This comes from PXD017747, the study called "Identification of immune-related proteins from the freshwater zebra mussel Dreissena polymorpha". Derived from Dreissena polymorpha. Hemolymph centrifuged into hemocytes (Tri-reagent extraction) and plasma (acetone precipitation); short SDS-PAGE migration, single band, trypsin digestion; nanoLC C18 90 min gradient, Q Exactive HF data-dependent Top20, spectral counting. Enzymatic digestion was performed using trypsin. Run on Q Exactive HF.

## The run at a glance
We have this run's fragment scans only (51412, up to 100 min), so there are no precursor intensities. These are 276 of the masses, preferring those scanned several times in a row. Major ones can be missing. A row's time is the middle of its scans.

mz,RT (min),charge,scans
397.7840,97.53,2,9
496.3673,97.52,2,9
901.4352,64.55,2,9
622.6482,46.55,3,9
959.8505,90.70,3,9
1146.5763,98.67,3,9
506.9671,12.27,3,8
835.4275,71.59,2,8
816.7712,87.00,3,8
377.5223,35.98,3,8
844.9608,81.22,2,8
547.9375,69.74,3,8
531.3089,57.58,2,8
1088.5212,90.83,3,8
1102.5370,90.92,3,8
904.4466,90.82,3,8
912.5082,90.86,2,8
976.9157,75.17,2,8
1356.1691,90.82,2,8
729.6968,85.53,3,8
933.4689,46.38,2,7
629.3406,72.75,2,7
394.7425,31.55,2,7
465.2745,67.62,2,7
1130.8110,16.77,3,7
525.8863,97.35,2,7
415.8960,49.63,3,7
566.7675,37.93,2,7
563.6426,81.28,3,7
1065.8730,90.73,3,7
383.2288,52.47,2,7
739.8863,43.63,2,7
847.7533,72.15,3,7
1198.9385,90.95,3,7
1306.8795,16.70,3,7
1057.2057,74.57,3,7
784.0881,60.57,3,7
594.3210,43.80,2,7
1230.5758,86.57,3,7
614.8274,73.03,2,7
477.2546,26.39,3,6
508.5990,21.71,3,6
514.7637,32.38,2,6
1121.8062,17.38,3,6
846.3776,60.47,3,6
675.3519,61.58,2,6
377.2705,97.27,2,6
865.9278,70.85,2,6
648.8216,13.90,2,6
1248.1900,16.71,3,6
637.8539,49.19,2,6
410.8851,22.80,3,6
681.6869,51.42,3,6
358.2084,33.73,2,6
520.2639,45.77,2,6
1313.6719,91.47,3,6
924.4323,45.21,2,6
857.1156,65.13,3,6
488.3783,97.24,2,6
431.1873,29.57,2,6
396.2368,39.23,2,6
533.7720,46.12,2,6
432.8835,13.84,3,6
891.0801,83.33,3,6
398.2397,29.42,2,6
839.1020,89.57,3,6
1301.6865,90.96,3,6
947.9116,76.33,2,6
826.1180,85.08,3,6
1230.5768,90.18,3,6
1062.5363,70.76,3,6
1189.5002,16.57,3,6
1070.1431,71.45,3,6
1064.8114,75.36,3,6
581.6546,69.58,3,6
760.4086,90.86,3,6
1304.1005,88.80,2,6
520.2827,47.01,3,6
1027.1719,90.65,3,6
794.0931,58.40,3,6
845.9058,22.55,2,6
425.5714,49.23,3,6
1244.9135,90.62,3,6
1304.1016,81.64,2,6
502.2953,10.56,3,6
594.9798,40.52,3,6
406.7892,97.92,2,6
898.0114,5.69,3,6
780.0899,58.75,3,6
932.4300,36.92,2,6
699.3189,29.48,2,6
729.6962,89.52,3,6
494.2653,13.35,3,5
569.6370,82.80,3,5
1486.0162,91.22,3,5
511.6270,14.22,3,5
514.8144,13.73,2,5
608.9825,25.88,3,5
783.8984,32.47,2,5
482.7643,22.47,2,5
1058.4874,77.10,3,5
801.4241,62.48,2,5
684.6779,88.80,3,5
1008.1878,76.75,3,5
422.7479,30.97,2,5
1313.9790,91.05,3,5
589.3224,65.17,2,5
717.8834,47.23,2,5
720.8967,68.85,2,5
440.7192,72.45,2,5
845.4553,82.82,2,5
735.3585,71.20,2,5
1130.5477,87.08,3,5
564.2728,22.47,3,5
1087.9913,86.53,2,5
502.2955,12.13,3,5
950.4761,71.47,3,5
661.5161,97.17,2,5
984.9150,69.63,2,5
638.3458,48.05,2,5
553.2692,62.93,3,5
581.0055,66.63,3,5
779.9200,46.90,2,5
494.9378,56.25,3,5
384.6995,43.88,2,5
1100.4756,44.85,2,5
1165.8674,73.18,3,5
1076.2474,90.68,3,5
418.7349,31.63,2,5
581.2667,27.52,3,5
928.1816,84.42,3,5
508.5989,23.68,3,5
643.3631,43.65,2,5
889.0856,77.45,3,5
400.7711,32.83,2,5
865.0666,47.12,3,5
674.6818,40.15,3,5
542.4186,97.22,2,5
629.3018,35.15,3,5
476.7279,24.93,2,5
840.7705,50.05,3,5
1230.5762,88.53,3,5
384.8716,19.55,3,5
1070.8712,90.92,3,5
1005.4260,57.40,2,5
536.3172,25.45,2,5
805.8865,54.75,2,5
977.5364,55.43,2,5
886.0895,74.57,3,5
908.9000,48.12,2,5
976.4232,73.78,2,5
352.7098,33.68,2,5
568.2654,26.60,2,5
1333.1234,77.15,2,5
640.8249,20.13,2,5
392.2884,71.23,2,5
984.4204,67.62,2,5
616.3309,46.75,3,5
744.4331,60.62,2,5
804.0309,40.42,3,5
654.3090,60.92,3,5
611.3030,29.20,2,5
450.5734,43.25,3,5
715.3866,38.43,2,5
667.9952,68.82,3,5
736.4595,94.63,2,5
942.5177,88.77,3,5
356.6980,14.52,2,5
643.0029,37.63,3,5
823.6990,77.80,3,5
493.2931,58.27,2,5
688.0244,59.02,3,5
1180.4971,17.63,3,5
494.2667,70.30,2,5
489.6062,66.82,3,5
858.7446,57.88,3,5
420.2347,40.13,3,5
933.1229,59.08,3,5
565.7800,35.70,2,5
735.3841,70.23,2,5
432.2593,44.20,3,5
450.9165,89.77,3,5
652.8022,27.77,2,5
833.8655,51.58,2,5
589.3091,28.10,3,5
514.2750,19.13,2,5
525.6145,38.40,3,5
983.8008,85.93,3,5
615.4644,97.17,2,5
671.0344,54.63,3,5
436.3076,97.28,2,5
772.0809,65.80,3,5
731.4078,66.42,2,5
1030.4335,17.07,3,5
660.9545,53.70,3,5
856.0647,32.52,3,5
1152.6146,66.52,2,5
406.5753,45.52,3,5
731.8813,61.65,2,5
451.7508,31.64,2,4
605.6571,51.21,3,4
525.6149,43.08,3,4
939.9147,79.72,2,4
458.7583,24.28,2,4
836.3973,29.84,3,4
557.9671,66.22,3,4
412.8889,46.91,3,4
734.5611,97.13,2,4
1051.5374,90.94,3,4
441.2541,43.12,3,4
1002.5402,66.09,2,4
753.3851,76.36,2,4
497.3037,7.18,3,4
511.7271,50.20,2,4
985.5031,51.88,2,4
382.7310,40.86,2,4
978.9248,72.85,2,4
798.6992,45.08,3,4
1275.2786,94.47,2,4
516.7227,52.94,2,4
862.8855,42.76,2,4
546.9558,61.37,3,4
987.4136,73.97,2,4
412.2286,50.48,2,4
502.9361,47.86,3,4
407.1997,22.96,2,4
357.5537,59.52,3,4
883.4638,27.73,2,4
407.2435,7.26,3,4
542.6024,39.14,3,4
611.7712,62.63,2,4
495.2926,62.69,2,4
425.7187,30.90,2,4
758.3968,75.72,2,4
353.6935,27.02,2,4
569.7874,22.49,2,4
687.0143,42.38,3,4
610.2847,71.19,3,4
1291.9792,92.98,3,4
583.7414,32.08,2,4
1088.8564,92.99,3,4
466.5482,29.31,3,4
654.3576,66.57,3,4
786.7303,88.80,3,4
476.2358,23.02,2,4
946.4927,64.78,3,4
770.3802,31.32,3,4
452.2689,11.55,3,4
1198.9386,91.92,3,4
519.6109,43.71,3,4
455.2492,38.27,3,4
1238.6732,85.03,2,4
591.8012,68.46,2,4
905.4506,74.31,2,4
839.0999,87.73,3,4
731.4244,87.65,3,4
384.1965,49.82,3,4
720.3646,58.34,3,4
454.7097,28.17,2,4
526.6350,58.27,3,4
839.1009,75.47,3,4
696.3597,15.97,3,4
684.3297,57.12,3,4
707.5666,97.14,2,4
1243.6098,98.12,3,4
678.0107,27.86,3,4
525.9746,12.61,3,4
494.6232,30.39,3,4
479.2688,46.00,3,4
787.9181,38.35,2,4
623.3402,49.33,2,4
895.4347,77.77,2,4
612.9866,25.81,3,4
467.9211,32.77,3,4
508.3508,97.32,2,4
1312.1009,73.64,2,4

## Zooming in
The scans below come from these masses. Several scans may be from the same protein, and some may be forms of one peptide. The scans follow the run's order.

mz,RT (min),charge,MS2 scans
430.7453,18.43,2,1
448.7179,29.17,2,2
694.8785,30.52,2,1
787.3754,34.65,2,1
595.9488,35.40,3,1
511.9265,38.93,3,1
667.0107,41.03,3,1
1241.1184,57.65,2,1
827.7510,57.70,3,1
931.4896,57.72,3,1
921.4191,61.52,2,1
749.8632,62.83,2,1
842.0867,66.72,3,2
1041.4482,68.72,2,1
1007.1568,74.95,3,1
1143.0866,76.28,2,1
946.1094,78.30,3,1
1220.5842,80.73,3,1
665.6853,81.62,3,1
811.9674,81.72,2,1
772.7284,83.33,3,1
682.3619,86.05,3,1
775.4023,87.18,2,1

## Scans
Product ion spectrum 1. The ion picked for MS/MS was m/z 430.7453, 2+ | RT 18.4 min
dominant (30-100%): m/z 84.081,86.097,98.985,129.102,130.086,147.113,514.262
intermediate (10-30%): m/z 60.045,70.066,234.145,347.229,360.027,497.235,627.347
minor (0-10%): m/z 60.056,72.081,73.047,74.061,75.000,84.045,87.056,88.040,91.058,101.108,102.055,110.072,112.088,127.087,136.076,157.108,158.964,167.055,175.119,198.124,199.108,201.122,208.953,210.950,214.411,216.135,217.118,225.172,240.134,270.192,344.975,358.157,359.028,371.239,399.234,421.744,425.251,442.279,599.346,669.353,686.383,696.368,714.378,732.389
Ranking:
- RLEDLSK - probable
Labelled peaks: 147.113 (y1), 234.145 (y2), 347.229 (y3), 270.192 (b2), 399.234 (b3), 514.262 (b4), 627.347 (b5), 714.378 (b6), 129.102 (y1-H2O), 130.086 (y1-NH3), 216.135 (y2-H2O), 217.118 (y2-NH3), 497.235 (b4-NH3), 696.368 (b6-H2O), 371.239 (a3), 686.383 (a6), 421.744 (precursor-H2O²⁺), 201.122 (internal-LS), 60.045 (immonium S), 84.045 (immonium E-H2O), 84.081 (immonium K-NH3), 86.097 (immonium L/I), 88.040 (immonium D), 101.108 (immonium K), 102.055 (immonium E), 112.088 (immonium R-NH3)

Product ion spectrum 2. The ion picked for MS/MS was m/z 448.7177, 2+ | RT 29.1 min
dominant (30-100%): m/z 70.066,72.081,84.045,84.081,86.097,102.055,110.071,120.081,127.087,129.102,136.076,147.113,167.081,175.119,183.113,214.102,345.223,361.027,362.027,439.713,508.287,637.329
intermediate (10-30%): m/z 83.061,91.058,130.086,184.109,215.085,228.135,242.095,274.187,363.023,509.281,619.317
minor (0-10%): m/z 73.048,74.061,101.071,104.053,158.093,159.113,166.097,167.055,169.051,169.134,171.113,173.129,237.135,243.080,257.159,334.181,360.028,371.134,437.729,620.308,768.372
Ranking:
- QMEYAVR - secure
Labelled peaks: 175.119 (y1), 274.187 (y2), 345.223 (y3), 508.287 (y4), 637.329 (y5), 768.372 (y6), 158.093 (y1-NH3), 257.159 (y2-NH3), 619.317 (y5-H2O), 620.308 (y5-NH3), 242.095 (b2-H2O), 243.080 (b2-NH3), 371.134 (b3-H2O), 101.071 (a1), 439.713 (precursor-H2O²⁺), 72.081 (immonium V), 84.045 (immonium E-H2O), 102.055 (immonium E), 104.053 (immonium M), 136.076 (immonium Y)

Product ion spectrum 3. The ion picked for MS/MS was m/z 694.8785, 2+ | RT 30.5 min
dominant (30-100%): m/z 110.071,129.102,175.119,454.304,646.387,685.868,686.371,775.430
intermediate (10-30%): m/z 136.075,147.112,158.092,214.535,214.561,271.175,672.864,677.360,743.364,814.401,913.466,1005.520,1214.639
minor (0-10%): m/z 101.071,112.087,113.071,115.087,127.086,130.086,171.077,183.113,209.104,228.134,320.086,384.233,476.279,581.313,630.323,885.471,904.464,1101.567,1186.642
Ranking:
- LNRTEEAVSTLR - secure
Labelled peaks: 175.119 (y1), 476.279 (y4), 646.387 (y6), 775.430 (y7), 904.464 (y8), 1005.520 (y9), 581.313 (y10²⁺), 228.134 (b2), 384.233 (b3), 743.364 (b6), 814.401 (b7), 913.466 (b8), 1101.567 (b10), 1214.639 (b11), 158.092 (y1-NH3), 271.175 (y2-NH3), 885.471 (a8), 1186.642 (a11), 685.868 (precursor-H2O²⁺), 686.371 (precursor-NH3²⁺), 112.087 (immonium R-NH3)

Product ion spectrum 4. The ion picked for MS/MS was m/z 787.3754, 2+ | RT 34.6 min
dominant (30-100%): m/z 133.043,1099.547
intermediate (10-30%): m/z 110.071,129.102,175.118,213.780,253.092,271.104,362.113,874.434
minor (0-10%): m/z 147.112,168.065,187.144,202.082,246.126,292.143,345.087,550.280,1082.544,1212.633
Ranking:
- NSC(cam)LPQTNGGQLER - probable
Labelled peaks: 175.118 (y1), 874.434 (y8), 1099.547 (y10), 550.280 (y10²⁺), 1212.633 (y11), 202.082 (b2), 362.113 (b3), 345.087 (b3-NH3), 133.043 (immonium C(cam))

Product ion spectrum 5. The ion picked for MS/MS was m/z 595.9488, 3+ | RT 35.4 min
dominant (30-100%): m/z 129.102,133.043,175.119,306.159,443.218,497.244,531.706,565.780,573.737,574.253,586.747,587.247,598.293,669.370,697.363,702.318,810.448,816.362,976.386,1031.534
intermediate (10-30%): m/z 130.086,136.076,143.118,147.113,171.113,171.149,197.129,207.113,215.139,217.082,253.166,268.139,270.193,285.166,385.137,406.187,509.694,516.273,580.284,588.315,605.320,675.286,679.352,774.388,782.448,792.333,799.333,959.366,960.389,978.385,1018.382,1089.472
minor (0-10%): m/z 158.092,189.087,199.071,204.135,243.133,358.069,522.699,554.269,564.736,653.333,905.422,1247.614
Ranking:
- QRPDTVLC(cam)NQMHMR - secure
Labelled peaks: 175.119 (y1), 306.159 (y2), 443.218 (y3), 574.253 (y4), 702.318 (y5), 816.362 (y6), 976.386 (y7), 1089.472 (y8), 285.166 (b2), 497.244 (b4), 598.293 (b5), 697.363 (b6), 810.448 (b7), 158.092 (y1-NH3), 799.333 (y6-NH3), 959.366 (y7-NH3), 268.139 (b2-NH3), 580.284 (b5-H2O), 679.352 (b6-H2O), 669.370 (a6), 782.448 (a7), 189.087 (internal-DT-CO), 199.071 (internal-DT-H2O), 217.082 (internal-DT), 133.043 (immonium C(cam))

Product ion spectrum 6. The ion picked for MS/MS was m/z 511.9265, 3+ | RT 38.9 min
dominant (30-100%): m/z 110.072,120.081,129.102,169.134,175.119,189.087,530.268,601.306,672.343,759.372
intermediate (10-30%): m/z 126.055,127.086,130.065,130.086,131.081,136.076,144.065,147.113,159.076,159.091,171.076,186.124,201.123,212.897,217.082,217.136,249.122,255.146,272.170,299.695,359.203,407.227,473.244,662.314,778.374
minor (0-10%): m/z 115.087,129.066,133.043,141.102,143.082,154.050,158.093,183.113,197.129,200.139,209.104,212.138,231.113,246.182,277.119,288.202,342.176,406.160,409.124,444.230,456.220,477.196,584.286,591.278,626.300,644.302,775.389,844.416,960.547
Ranking:
- GKFEEALSAAGNSPR - secure
Labelled peaks: 175.119 (y1), 272.170 (y2), 359.203 (y3), 473.244 (y4), 530.268 (y5), 601.306 (y6), 672.343 (y7), 759.372 (y8), 186.124 (b2), 591.278 (b5), 662.314 (b6), 775.389 (b7), 158.093 (y1-NH3), 255.146 (y2-NH3), 342.176 (y3-NH3), 456.220 (y4-NH3), 584.286 (y6-NH3), 444.230 (b4-H2O), 644.302 (b6-H2O), 844.416 (b8-H2O), 115.087 (internal-AA-CO), 129.066 (internal-AG), 131.081 (internal-SA-CO), 143.082 (internal-AA), 159.076 (internal-SA), 183.113 (internal-LS-H2O), 201.123 (internal-LS), 249.122 (internal-FE-CO), 277.119 (internal-FE), 406.160 (internal-FEE), 477.196 (internal-FEEA), 120.081 (immonium F)

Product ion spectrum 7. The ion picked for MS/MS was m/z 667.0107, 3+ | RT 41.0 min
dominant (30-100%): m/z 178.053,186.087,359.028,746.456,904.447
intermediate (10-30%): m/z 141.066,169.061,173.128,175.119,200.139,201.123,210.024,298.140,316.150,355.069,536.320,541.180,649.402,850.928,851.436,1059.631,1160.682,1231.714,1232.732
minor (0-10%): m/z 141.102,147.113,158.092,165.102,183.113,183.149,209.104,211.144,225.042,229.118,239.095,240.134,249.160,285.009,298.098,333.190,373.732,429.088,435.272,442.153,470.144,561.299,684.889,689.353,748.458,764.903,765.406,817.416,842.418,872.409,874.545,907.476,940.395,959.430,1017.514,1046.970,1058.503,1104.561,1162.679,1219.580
Ranking:
- ANIGDC(cam)HATGQKPLTFIR - secure
Labelled peaks: 175.119 (y1), 435.272 (y3), 536.320 (y4), 649.402 (y5), 746.456 (y6), 373.732 (y6²⁺), 874.545 (y7), 1059.631 (y9), 1160.682 (y10), 1231.714 (y11), 684.889 (y12²⁺), 764.903 (y13²⁺), 850.928 (y15²⁺), 907.476 (y16²⁺), 186.087 (b2), 940.395 (b9), 842.418 (y15-NH3²⁺), 169.061 (b2-NH3), 904.447 (b17-NH3²⁺), 158.092 (a2), 183.149 (internal-PL-CO), 209.104 (internal-HA), 211.144 (internal-PL), 298.098 (internal-C(cam)H), 470.144 (internal-GDC(cam)H), 765.406 (y13²⁺ iso1), 851.436 (y15²⁺ iso1)

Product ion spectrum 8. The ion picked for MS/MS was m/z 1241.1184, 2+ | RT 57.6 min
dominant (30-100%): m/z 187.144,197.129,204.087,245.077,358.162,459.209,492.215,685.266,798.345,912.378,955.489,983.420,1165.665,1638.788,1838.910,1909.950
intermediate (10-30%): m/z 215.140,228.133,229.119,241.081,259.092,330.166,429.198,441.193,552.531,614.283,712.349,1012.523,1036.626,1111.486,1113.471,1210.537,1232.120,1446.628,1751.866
Ranking:
- TIDEIASIDENDESLRLYKEK - probable
Labelled peaks: 1036.626 (y8), 1165.665 (y9), 1638.788 (y13), 1751.866 (y14), 1838.910 (y15), 1909.950 (y16), 955.489 (y16²⁺), 215.140 (b2), 330.166 (b3), 459.209 (b4), 197.129 (b2-H2O), 441.193 (b4-H2O), 712.349 (b7-H2O), 187.144 (a2), 1232.120 (precursor-H2O²⁺), 229.119 (internal-ID), 245.077 (internal-DE), 358.162 (internal-IDE), 429.198 (internal-DEIA)

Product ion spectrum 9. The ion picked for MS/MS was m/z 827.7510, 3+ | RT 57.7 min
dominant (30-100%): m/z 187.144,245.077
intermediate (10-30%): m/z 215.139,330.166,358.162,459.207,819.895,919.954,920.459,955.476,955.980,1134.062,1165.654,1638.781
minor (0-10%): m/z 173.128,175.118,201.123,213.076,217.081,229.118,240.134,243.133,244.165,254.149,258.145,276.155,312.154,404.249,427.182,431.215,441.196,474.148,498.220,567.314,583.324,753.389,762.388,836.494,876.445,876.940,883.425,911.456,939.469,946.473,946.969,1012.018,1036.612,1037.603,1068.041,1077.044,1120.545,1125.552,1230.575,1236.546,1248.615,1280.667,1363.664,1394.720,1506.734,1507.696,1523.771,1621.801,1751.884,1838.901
Same neutral mass as scan 8, at another charge and at about the same time. Recurring here: scan 8's b3, b4, y8, y9, y13, y14, y15 and y16²⁺.
Ranking:
- TIDEIASIDENDESLRLYKEK - secure
Labelled peaks: 276.155 (y2), 404.249 (y3), 567.314 (y4), 836.494 (y6), 1036.612 (y8), 1165.654 (y9), 583.324 (y9²⁺), 1280.667 (y10), 1394.720 (y11), 1523.771 (y12), 762.388 (y12²⁺), 1638.781 (y13), 819.895 (y13²⁺), 1751.884 (y14), 876.445 (y14²⁺), 1838.901 (y15), 919.954 (y15²⁺), 955.476 (y16²⁺), 1012.018 (y17²⁺), 1134.062 (y19²⁺), 215.139 (b2), 330.166 (b3), 459.207 (b4), 258.145 (y2-H2O), 1506.734 (y12-NH3), 753.389 (y12-H2O²⁺), 911.456 (y15-NH3²⁺), 946.473 (y16-H2O²⁺), 946.969 (y16-NH3²⁺), 1068.041 (y18-NH3²⁺), 1125.552 (y19-NH3²⁺), 312.154 (b3-H2O), 441.196 (b4-H2O), 187.144 (a2), 431.215 (a4), 173.128 (internal-SI-CO), 201.123 (internal-SI), 217.081 (internal-ES), 229.118 (internal-ID), 243.133 (internal-EI), 245.077 (internal-DE), 358.162 (internal-IDE), 474.148 (internal-DEND), 920.459 (y15²⁺ iso1), 955.980 (y16²⁺ iso1)

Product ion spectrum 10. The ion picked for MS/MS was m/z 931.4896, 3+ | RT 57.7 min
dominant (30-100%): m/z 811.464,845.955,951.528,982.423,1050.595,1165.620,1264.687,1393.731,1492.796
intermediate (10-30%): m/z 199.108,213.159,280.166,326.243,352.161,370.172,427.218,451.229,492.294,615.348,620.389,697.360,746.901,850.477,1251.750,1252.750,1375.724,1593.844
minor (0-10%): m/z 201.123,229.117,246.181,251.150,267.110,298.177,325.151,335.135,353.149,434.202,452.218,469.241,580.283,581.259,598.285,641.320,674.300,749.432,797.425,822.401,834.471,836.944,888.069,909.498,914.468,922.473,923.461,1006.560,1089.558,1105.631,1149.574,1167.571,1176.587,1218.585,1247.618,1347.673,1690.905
Ranking: no reliable match

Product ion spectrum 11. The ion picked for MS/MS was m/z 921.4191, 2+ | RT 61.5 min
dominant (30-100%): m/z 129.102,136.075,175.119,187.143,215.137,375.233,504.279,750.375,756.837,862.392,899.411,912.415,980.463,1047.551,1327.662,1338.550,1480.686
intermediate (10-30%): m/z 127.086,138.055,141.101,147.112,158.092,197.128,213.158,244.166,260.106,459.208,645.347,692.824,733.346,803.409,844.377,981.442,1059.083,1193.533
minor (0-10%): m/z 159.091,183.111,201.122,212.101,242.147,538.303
Ranking:
- TIDEIASIDENDESLR + a sodium ion in place of a proton (+21.982 Da) (site open) - probable
Labelled peaks: 175.119 (y1), 375.233 (y3), 504.279 (y4), 733.346 (y6), 862.392 (y7), 756.837 (y13²⁺), 215.137 (b2), 459.208 (b4), 980.463 (b9), 1338.550 (b12), 158.092 (y1-NH3), 844.377 (y7-H2O), 197.128 (b2-H2O), 187.143 (a2), 912.415 (precursor-H2O²⁺), 183.111 (internal-SI-H2O), 201.122 (internal-SI)

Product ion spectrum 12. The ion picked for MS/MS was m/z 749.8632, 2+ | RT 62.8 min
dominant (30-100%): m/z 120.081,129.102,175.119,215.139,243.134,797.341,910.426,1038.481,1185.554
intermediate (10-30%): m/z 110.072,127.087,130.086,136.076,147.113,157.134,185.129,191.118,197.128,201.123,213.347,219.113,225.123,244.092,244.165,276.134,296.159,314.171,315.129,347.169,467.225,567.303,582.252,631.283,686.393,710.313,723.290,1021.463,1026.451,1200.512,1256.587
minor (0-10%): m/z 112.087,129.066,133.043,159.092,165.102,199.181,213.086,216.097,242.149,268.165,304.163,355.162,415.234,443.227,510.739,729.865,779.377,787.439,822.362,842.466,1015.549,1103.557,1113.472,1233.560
Ranking:
- ELAFQISQDYER - secure
Labelled peaks: 175.119 (y1), 304.163 (y2), 467.225 (y3), 582.252 (y4), 710.313 (y5), 797.341 (y6), 910.426 (y7), 1038.481 (y8), 1185.554 (y9), 1256.587 (y10), 243.134 (b2), 314.171 (b3), 1021.463 (y8-NH3), 510.739 (y8-H2O²⁺), 225.123 (b2-H2O), 296.159 (b3-H2O), 443.227 (b4-H2O), 215.139 (a2), 157.134 (internal-LA-CO), 185.129 (internal-LA), 191.118 (internal-AF-CO), 201.123 (internal-IS), 216.097 (internal-SQ), 219.113 (internal-AF), 242.149 (internal-QI), 244.092 (internal-QD), 276.134 (internal-FQ), 347.169 (internal-AFQ), 112.087 (immonium R-NH3), 120.081 (immonium F), 136.076 (immonium Y)

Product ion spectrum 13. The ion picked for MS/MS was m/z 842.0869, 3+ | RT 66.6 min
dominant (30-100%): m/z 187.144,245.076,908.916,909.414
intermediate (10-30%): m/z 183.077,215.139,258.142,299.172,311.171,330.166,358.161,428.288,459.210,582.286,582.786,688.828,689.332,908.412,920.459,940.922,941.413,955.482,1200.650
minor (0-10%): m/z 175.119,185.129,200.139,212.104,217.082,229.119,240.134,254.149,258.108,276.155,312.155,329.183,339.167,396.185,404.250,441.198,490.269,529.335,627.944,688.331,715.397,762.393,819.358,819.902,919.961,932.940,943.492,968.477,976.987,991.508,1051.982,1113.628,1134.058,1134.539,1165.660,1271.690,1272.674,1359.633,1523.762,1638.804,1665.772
Ranking: not identified

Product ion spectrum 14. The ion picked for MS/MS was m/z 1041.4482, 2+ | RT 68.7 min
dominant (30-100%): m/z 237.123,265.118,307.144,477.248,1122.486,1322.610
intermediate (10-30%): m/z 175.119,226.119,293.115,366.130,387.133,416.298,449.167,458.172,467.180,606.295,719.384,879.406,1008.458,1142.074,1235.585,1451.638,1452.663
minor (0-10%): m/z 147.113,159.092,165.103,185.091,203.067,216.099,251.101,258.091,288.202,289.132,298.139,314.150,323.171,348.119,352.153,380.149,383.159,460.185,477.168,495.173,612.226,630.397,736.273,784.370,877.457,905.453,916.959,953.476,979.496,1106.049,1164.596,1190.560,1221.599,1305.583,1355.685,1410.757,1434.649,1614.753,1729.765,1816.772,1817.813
Ranking: unassigned

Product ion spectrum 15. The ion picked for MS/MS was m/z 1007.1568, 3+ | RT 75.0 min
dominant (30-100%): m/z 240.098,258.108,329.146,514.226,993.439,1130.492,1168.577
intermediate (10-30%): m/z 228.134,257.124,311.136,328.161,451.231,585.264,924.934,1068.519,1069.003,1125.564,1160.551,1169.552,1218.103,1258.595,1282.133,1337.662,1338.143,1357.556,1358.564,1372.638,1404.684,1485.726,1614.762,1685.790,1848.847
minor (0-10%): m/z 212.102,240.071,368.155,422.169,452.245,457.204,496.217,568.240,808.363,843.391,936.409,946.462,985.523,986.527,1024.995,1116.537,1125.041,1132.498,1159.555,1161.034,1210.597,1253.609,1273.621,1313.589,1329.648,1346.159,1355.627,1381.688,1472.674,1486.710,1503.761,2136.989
Ranking:
- (ac)-SQAQGAVSLSSLYAELNKHGQNQDFER - secure
Labelled peaks: 451.231 (y3), 808.363 (y6), 936.409 (y7), 993.439 (y8), 1130.492 (y9), 1258.595 (y10), 1372.638 (y11), 1485.726 (y12), 1614.762 (y13), 1685.790 (y14), 1848.847 (y15), 924.934 (y15²⁺), 1024.995 (y17²⁺), 1068.519 (y18²⁺), 1125.041 (y19²⁺), 1168.577 (y20²⁺), 1218.103 (y21²⁺), 1253.609 (y22²⁺), 1282.133 (y23²⁺), 1346.159 (y24²⁺), 1381.688 (y25²⁺), 258.108 (b2), 329.146 (b3), 457.204 (b4), 514.226 (b5), 585.264 (b6), 1355.627 (y11-NH3), 1116.537 (y19-NH3²⁺), 1159.555 (y20-H2O²⁺), 1273.621 (y23-NH3²⁺), 1337.662 (y24-NH3²⁺), 240.098 (b2-H2O), 311.136 (b3-H2O), 496.217 (b5-H2O), 568.240 (b6-NH3), 228.134 (internal-LN), 257.124 (internal-AQG), 328.161 (internal-QAQ)

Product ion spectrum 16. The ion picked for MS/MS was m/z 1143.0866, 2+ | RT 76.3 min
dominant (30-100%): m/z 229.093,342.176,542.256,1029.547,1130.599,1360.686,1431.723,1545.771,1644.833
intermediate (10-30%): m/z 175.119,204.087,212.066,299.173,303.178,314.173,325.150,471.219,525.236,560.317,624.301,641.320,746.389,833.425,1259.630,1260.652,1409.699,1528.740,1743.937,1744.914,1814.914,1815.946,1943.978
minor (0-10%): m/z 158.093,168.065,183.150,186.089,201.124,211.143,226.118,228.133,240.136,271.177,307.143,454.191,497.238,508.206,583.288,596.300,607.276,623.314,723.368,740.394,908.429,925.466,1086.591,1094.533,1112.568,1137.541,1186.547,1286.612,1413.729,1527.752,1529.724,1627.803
Ranking:
- NNIEAVVNATETPVSWSAVAGR - probable
Labelled peaks: 175.119 (y1), 303.178 (y3), 560.317 (y6), 746.389 (y7), 833.425 (y8), 1029.547 (y10), 1130.599 (y11), 1259.630 (y12), 1360.686 (y13), 1431.723 (y14), 1545.771 (y15), 1644.833 (y16), 1943.978 (y19), 229.093 (b2), 342.176 (b3), 471.219 (b4), 542.256 (b5), 641.320 (b6), 740.394 (b7), 925.466 (b9), 158.093 (y1-NH3), 1527.752 (y15-H2O), 1528.740 (y15-NH3), 1627.803 (y16-NH3), 212.066 (b2-NH3), 325.150 (b3-NH3), 454.191 (b4-NH3), 525.236 (b5-NH3), 623.314 (b6-H2O), 624.301 (b6-NH3), 723.368 (b7-NH3), 1137.541 (b11-H2O), 186.089 (internal-NA), 228.133 (internal-NI), 299.173 (internal-AVAG), 314.173 (internal-IEA)

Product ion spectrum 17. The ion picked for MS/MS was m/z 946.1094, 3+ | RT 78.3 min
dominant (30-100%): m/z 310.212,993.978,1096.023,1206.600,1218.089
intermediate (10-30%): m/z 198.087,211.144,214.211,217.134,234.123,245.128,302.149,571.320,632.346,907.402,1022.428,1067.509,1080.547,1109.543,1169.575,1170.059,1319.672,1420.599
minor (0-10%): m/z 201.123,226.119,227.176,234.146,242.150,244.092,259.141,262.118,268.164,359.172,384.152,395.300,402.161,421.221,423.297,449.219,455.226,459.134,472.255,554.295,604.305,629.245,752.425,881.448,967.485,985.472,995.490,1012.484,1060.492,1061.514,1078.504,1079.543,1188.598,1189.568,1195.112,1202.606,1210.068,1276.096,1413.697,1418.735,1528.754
Ranking:
- GTGADPFGFPTLVRPWDDGSNSMANAR - probable
Labelled peaks: 907.402 (y9), 1022.428 (y10), 1420.599 (y13), 1067.509 (y19²⁺), 1096.023 (y20²⁺), 1169.575 (y21²⁺), 1218.089 (y22²⁺), 402.161 (b5), 993.978 (b19²⁺), 198.087 (b3-H2O), 384.152 (b5-H2O), 985.472 (b19-NH3²⁺), 244.092 (internal-GAD), 302.149 (internal-PFG), 449.219 (internal-PFGF)

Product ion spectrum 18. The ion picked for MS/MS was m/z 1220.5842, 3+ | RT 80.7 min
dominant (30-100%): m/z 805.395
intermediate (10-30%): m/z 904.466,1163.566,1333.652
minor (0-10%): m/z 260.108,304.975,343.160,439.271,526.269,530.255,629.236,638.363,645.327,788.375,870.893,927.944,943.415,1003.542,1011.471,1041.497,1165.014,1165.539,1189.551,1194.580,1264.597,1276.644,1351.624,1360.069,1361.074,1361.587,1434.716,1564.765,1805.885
Ranking:
- AAEAAGMKPDVFYC(cam)TQLLEETGIC(cam)VVPGSGFGQR picked at isotope +1 - probable
Labelled peaks: 805.395 (y8), 904.466 (y9), 1003.542 (y10), 1163.566 (y11), 1276.644 (y12), 1333.652 (y13), 1434.716 (y14), 1805.885 (y17), 343.160 (b4), 1041.497 (b11), 1351.624 (b13), 870.893 (b16²⁺), 788.375 (y8-NH3), 260.108 (internal-C(cam)V)

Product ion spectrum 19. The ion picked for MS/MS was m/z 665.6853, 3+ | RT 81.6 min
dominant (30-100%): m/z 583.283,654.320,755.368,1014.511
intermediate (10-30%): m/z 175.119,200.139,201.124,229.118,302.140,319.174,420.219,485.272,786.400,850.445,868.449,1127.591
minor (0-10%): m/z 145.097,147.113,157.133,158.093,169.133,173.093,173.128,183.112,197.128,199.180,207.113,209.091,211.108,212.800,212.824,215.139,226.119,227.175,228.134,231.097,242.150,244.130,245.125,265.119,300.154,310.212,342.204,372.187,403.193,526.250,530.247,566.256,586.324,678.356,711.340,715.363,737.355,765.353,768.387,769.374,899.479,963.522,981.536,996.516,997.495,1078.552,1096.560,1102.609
Ranking:
- DKQLTEAIDLLTAYTGSR - secure
Labelled peaks: 175.119 (y1), 319.174 (y3), 420.219 (y4), 583.283 (y5), 654.320 (y6), 755.368 (y7), 868.449 (y8), 981.536 (y9), 1096.560 (y10), 244.130 (b2), 372.187 (b3), 485.272 (b4), 586.324 (b5), 715.363 (b6), 786.400 (b7), 899.479 (b8), 1014.511 (b9), 1127.591 (b10), 158.093 (y1-NH3), 245.125 (y2-NH3), 403.193 (y4-NH3), 566.256 (y5-NH3), 737.355 (y7-H2O), 850.445 (y8-H2O), 963.522 (y9-H2O), 1078.552 (y10-H2O), 226.119 (b2-H2O), 768.387 (b7-H2O), 769.374 (b7-NH3), 997.495 (b9-NH3), 145.097 (internal-TA-CO), 173.093 (internal-TA), 197.128 (internal-LT-H2O), 199.180 (internal-LL-CO), 201.124 (internal-ID-CO), 215.139 (internal-LT), 227.175 (internal-LL), 229.118 (internal-ID), 231.097 (internal-TE), 242.150 (internal-QL), 265.119 (internal-YT), 300.154 (internal-AID), 342.204 (internal-IDL)

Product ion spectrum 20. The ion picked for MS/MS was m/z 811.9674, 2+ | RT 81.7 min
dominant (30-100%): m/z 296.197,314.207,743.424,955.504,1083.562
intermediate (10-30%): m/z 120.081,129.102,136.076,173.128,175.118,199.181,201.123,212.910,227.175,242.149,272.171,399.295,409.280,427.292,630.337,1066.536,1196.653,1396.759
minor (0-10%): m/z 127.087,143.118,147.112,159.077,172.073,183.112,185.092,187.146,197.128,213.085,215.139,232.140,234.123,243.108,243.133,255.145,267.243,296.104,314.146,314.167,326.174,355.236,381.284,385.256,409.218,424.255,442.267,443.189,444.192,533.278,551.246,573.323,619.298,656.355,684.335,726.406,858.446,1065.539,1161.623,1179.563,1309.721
Ranking:
- LISLIQPDIGGMLPR - secure
Labelled peaks: 175.118 (y1), 272.171 (y2), 385.256 (y3), 573.323 (y5), 630.337 (y6), 743.424 (y7), 858.446 (y8), 955.504 (y9), 1083.562 (y10), 1196.653 (y11), 1309.721 (y12), 1396.759 (y13), 227.175 (b2), 314.207 (b3), 427.292 (b4), 255.145 (y2-NH3), 1065.539 (y10-H2O), 1066.536 (y10-NH3), 533.278 (y10-H2O²⁺), 296.197 (b3-H2O), 409.280 (b4-H2O), 199.181 (a2), 399.295 (a4), 173.128 (internal-IS-CO), 183.112 (internal-IS-H2O), 185.092 (internal-PD-CO), 201.123 (internal-IS), 213.085 (internal-PD), 242.149 (internal-IQ), 355.236 (internal-LIQ), 442.267 (internal-SLIQ)

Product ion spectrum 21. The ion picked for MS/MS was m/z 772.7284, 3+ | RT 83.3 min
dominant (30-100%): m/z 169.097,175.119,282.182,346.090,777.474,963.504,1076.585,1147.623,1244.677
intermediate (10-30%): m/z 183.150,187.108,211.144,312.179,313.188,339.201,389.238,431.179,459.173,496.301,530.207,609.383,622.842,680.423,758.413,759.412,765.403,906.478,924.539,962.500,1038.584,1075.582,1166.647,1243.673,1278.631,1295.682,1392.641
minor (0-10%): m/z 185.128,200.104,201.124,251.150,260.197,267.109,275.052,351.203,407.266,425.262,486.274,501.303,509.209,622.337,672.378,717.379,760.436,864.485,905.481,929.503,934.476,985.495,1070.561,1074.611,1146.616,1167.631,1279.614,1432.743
Ranking:
- C(pyrocam)MALAQLLHEQNFPAIAIHR - favoured
Labelled peaks: 175.119 (y1), 312.179 (y2), 425.262 (y3), 496.301 (y4), 609.383 (y5), 680.423 (y6), 777.474 (y7), 389.238 (y7²⁺), 924.539 (y8), 1038.584 (y9), 1166.647 (y10), 1295.682 (y11), 1432.743 (y12), 929.503 (y16²⁺), 275.052 (b2), 346.090 (b3), 459.173 (b4), 530.207 (b5), 1392.641 (b12), 760.436 (y7-NH3), 431.179 (a4), 282.182 (internal-PAI), 313.188 (internal-LAQ), 509.209 (internal-HEQN)

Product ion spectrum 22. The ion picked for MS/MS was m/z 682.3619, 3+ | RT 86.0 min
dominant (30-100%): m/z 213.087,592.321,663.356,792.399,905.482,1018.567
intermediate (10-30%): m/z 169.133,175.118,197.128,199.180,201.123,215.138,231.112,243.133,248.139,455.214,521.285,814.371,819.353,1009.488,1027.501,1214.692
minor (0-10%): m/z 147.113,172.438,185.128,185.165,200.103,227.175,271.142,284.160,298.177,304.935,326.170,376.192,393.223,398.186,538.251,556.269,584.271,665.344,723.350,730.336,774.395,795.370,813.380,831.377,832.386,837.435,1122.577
Ranking:
- QFPDIETPVLIEAAQFAR - secure
Labelled peaks: 175.118 (y1), 393.223 (y3), 521.285 (y4), 592.321 (y5), 663.356 (y6), 792.399 (y7), 905.482 (y8), 1018.567 (y9), 1214.692 (y11), 730.336 (b6), 831.377 (b7), 1027.501 (b9), 376.192 (y3-NH3), 774.395 (y7-H2O), 584.271 (b5-NH3), 813.380 (b7-H2O), 814.371 (b7-NH3), 1009.488 (b9-H2O), 1122.577 (b10-H2O), 248.139 (a2), 169.133 (internal-PV-CO), 197.128 (internal-PV), 199.180 (internal-LI-CO), 200.103 (internal-AQ), 213.087 (internal-PD), 215.138 (internal-IE-CO), 227.175 (internal-LI), 243.133 (internal-IE), 271.142 (internal-AAQ), 298.177 (internal-TPV), 326.170 (internal-PDI), 455.214 (internal-PDIE), 832.386 (b7 iso1)

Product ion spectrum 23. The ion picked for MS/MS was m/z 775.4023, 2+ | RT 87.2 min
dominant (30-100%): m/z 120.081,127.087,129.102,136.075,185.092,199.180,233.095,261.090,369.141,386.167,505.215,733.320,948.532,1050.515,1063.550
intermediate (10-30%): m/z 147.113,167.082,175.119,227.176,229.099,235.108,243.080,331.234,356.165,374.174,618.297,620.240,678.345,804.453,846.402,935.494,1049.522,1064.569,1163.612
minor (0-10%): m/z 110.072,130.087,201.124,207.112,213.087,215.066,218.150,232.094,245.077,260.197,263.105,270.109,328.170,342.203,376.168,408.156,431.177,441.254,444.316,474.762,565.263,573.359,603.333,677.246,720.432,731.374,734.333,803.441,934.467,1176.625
Ranking:
- EMLIDPMFEILAK - secure
Labelled peaks: 147.113 (y1), 218.150 (y2), 331.234 (y3), 444.316 (y4), 573.359 (y5), 720.432 (y6), 948.532 (y8), 474.762 (y8²⁺), 1063.550 (y9), 1176.625 (y10), 261.090 (b2), 374.174 (b3), 129.102 (y1-H2O), 130.087 (y1-NH3), 201.124 (y2-NH3), 243.080 (b2-H2O), 356.165 (b3-H2O), 233.095 (a2), 342.203 (internal-LID), 376.168 (internal-PMF), 408.156 (internal-MFE), 505.215 (internal-PMFE), 618.297 (internal-PMFEI), 731.374 (internal-PMFEIL), 120.081 (immonium F)

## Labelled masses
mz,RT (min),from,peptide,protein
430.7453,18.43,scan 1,RLEDLSK,GOLD domain-containing protein (A0A9D4KQT4)
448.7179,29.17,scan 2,QMEYAVR,alanine transaminase (A0A9D4R0U8)
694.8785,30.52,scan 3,LNRTEEAVSTLR,Signal recognition particle subunit SRP72 (A0A9D4IUX8)
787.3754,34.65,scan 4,NSC(cam)LPQTNGGQLER,G-protein coupled receptors family 1 profile domain-containing protein (A0A9D4GN88)
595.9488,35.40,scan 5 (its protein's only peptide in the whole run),QRPDTVLC(cam)NQMHMR,Pep3/Vps18 beta-propeller domain-containing protein (A0A9D4N847) (rests on one peptide)
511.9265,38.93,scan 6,GKFEEALSAAGNSPR,Methyltransferase domain-containing protein (A0A9D4LBD6)
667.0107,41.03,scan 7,ANIGDC(cam)HATGQKPLTFIR,alanine transaminase (A0A9D4R0U8)
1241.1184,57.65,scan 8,TIDEIASIDENDESLRLYKEK,Uncharacterized protein (A0A9D4LSH6)
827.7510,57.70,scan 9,TIDEIASIDENDESLRLYKEK,Uncharacterized protein (A0A9D4LSH6)
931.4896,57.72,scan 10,unknown,-
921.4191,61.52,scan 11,TIDEIASIDENDESLR with a sodium ion in place of a proton (+21.982 Da) (unlocalised),Uncharacterized protein (A0A9D4LSH6)
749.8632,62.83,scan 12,ELAFQISQDYER,RNA helicase (A0A9D4J747)
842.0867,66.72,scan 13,unknown,-
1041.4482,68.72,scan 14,unknown,-
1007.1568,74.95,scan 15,(ac)-SQAQGAVSLSSLYAELNKHGQNQDFER,Signal recognition particle subunit SRP72 (A0A9D4IUX8)
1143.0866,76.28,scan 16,NNIEAVVNATETPVSWSAVAGR,Methyltransferase domain-containing protein (A0A9D4LBD6)
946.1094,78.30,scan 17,GTGADPFGFPTLVRPWDDGSNSMANAR,Xylose isomerase (A0A9D4E4B6)
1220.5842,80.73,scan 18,AAEAAGMKPDVFYC(cam)TQLLEETGIC(cam)VVPGSGFGQR picked at isotope +1,alanine transaminase (A0A9D4R0U8)
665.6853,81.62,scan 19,DKQLTEAIDLLTAYTGSR,Signal recognition particle subunit SRP72 (A0A9D4IUX8)
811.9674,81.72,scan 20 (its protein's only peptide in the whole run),LISLIQPDIGGMLPR,START domain-containing protein (A0A9D4QTU0) (rests on one peptide)
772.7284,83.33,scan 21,C(pyrocam)MALAQLLHEQNFPAIAIHR (uncertain),"RNA helicase (A0A9D4J747), if the peptide is right"
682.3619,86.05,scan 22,QFPDIETPVLIEAAQFAR,Signal recognition particle subunit SRP72 (A0A9D4IUX8)
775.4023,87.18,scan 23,EMLIDPMFEILAK,G-protein coupled receptors family 1 profile domain-containing protein (A0A9D4GN88)

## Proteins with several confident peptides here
- Scans 2, 7 and 18: 3 peptides of alanine transaminase (DPMN_092291, A0A9D4R0U8). These scans cover residues 43-49, 77-94 and 438-471 of its 507 residues.
- Scans 3, 15, 19 and 22: 4 peptides of Signal recognition particle subunit SRP72 (DPMN_163156, A0A9D4IUX8). These scans cover residues 2-28, 88-99 and 331-366 of its 418 residues.
- Scans 4 and 23: 2 peptides of G-protein coupled receptors family 1 profile domain-containing protein (DPMN_120222, A0A9D4GN88). These scans cover residues 467-479 and 518-531 of its 563 residues.
- Scans 6 and 16: 2 peptides of Methyltransferase domain-containing protein (DPMN_097580, A0A9D4LBD6). These scans cover residues 51-65 and 83-104 of its 404 residues.
- Scans 8, 9 and 11: 2 peptides of Uncharacterized protein (DPMN_025020, A0A9D4LSH6). These scans cover residues 26-46 of its 60 residues.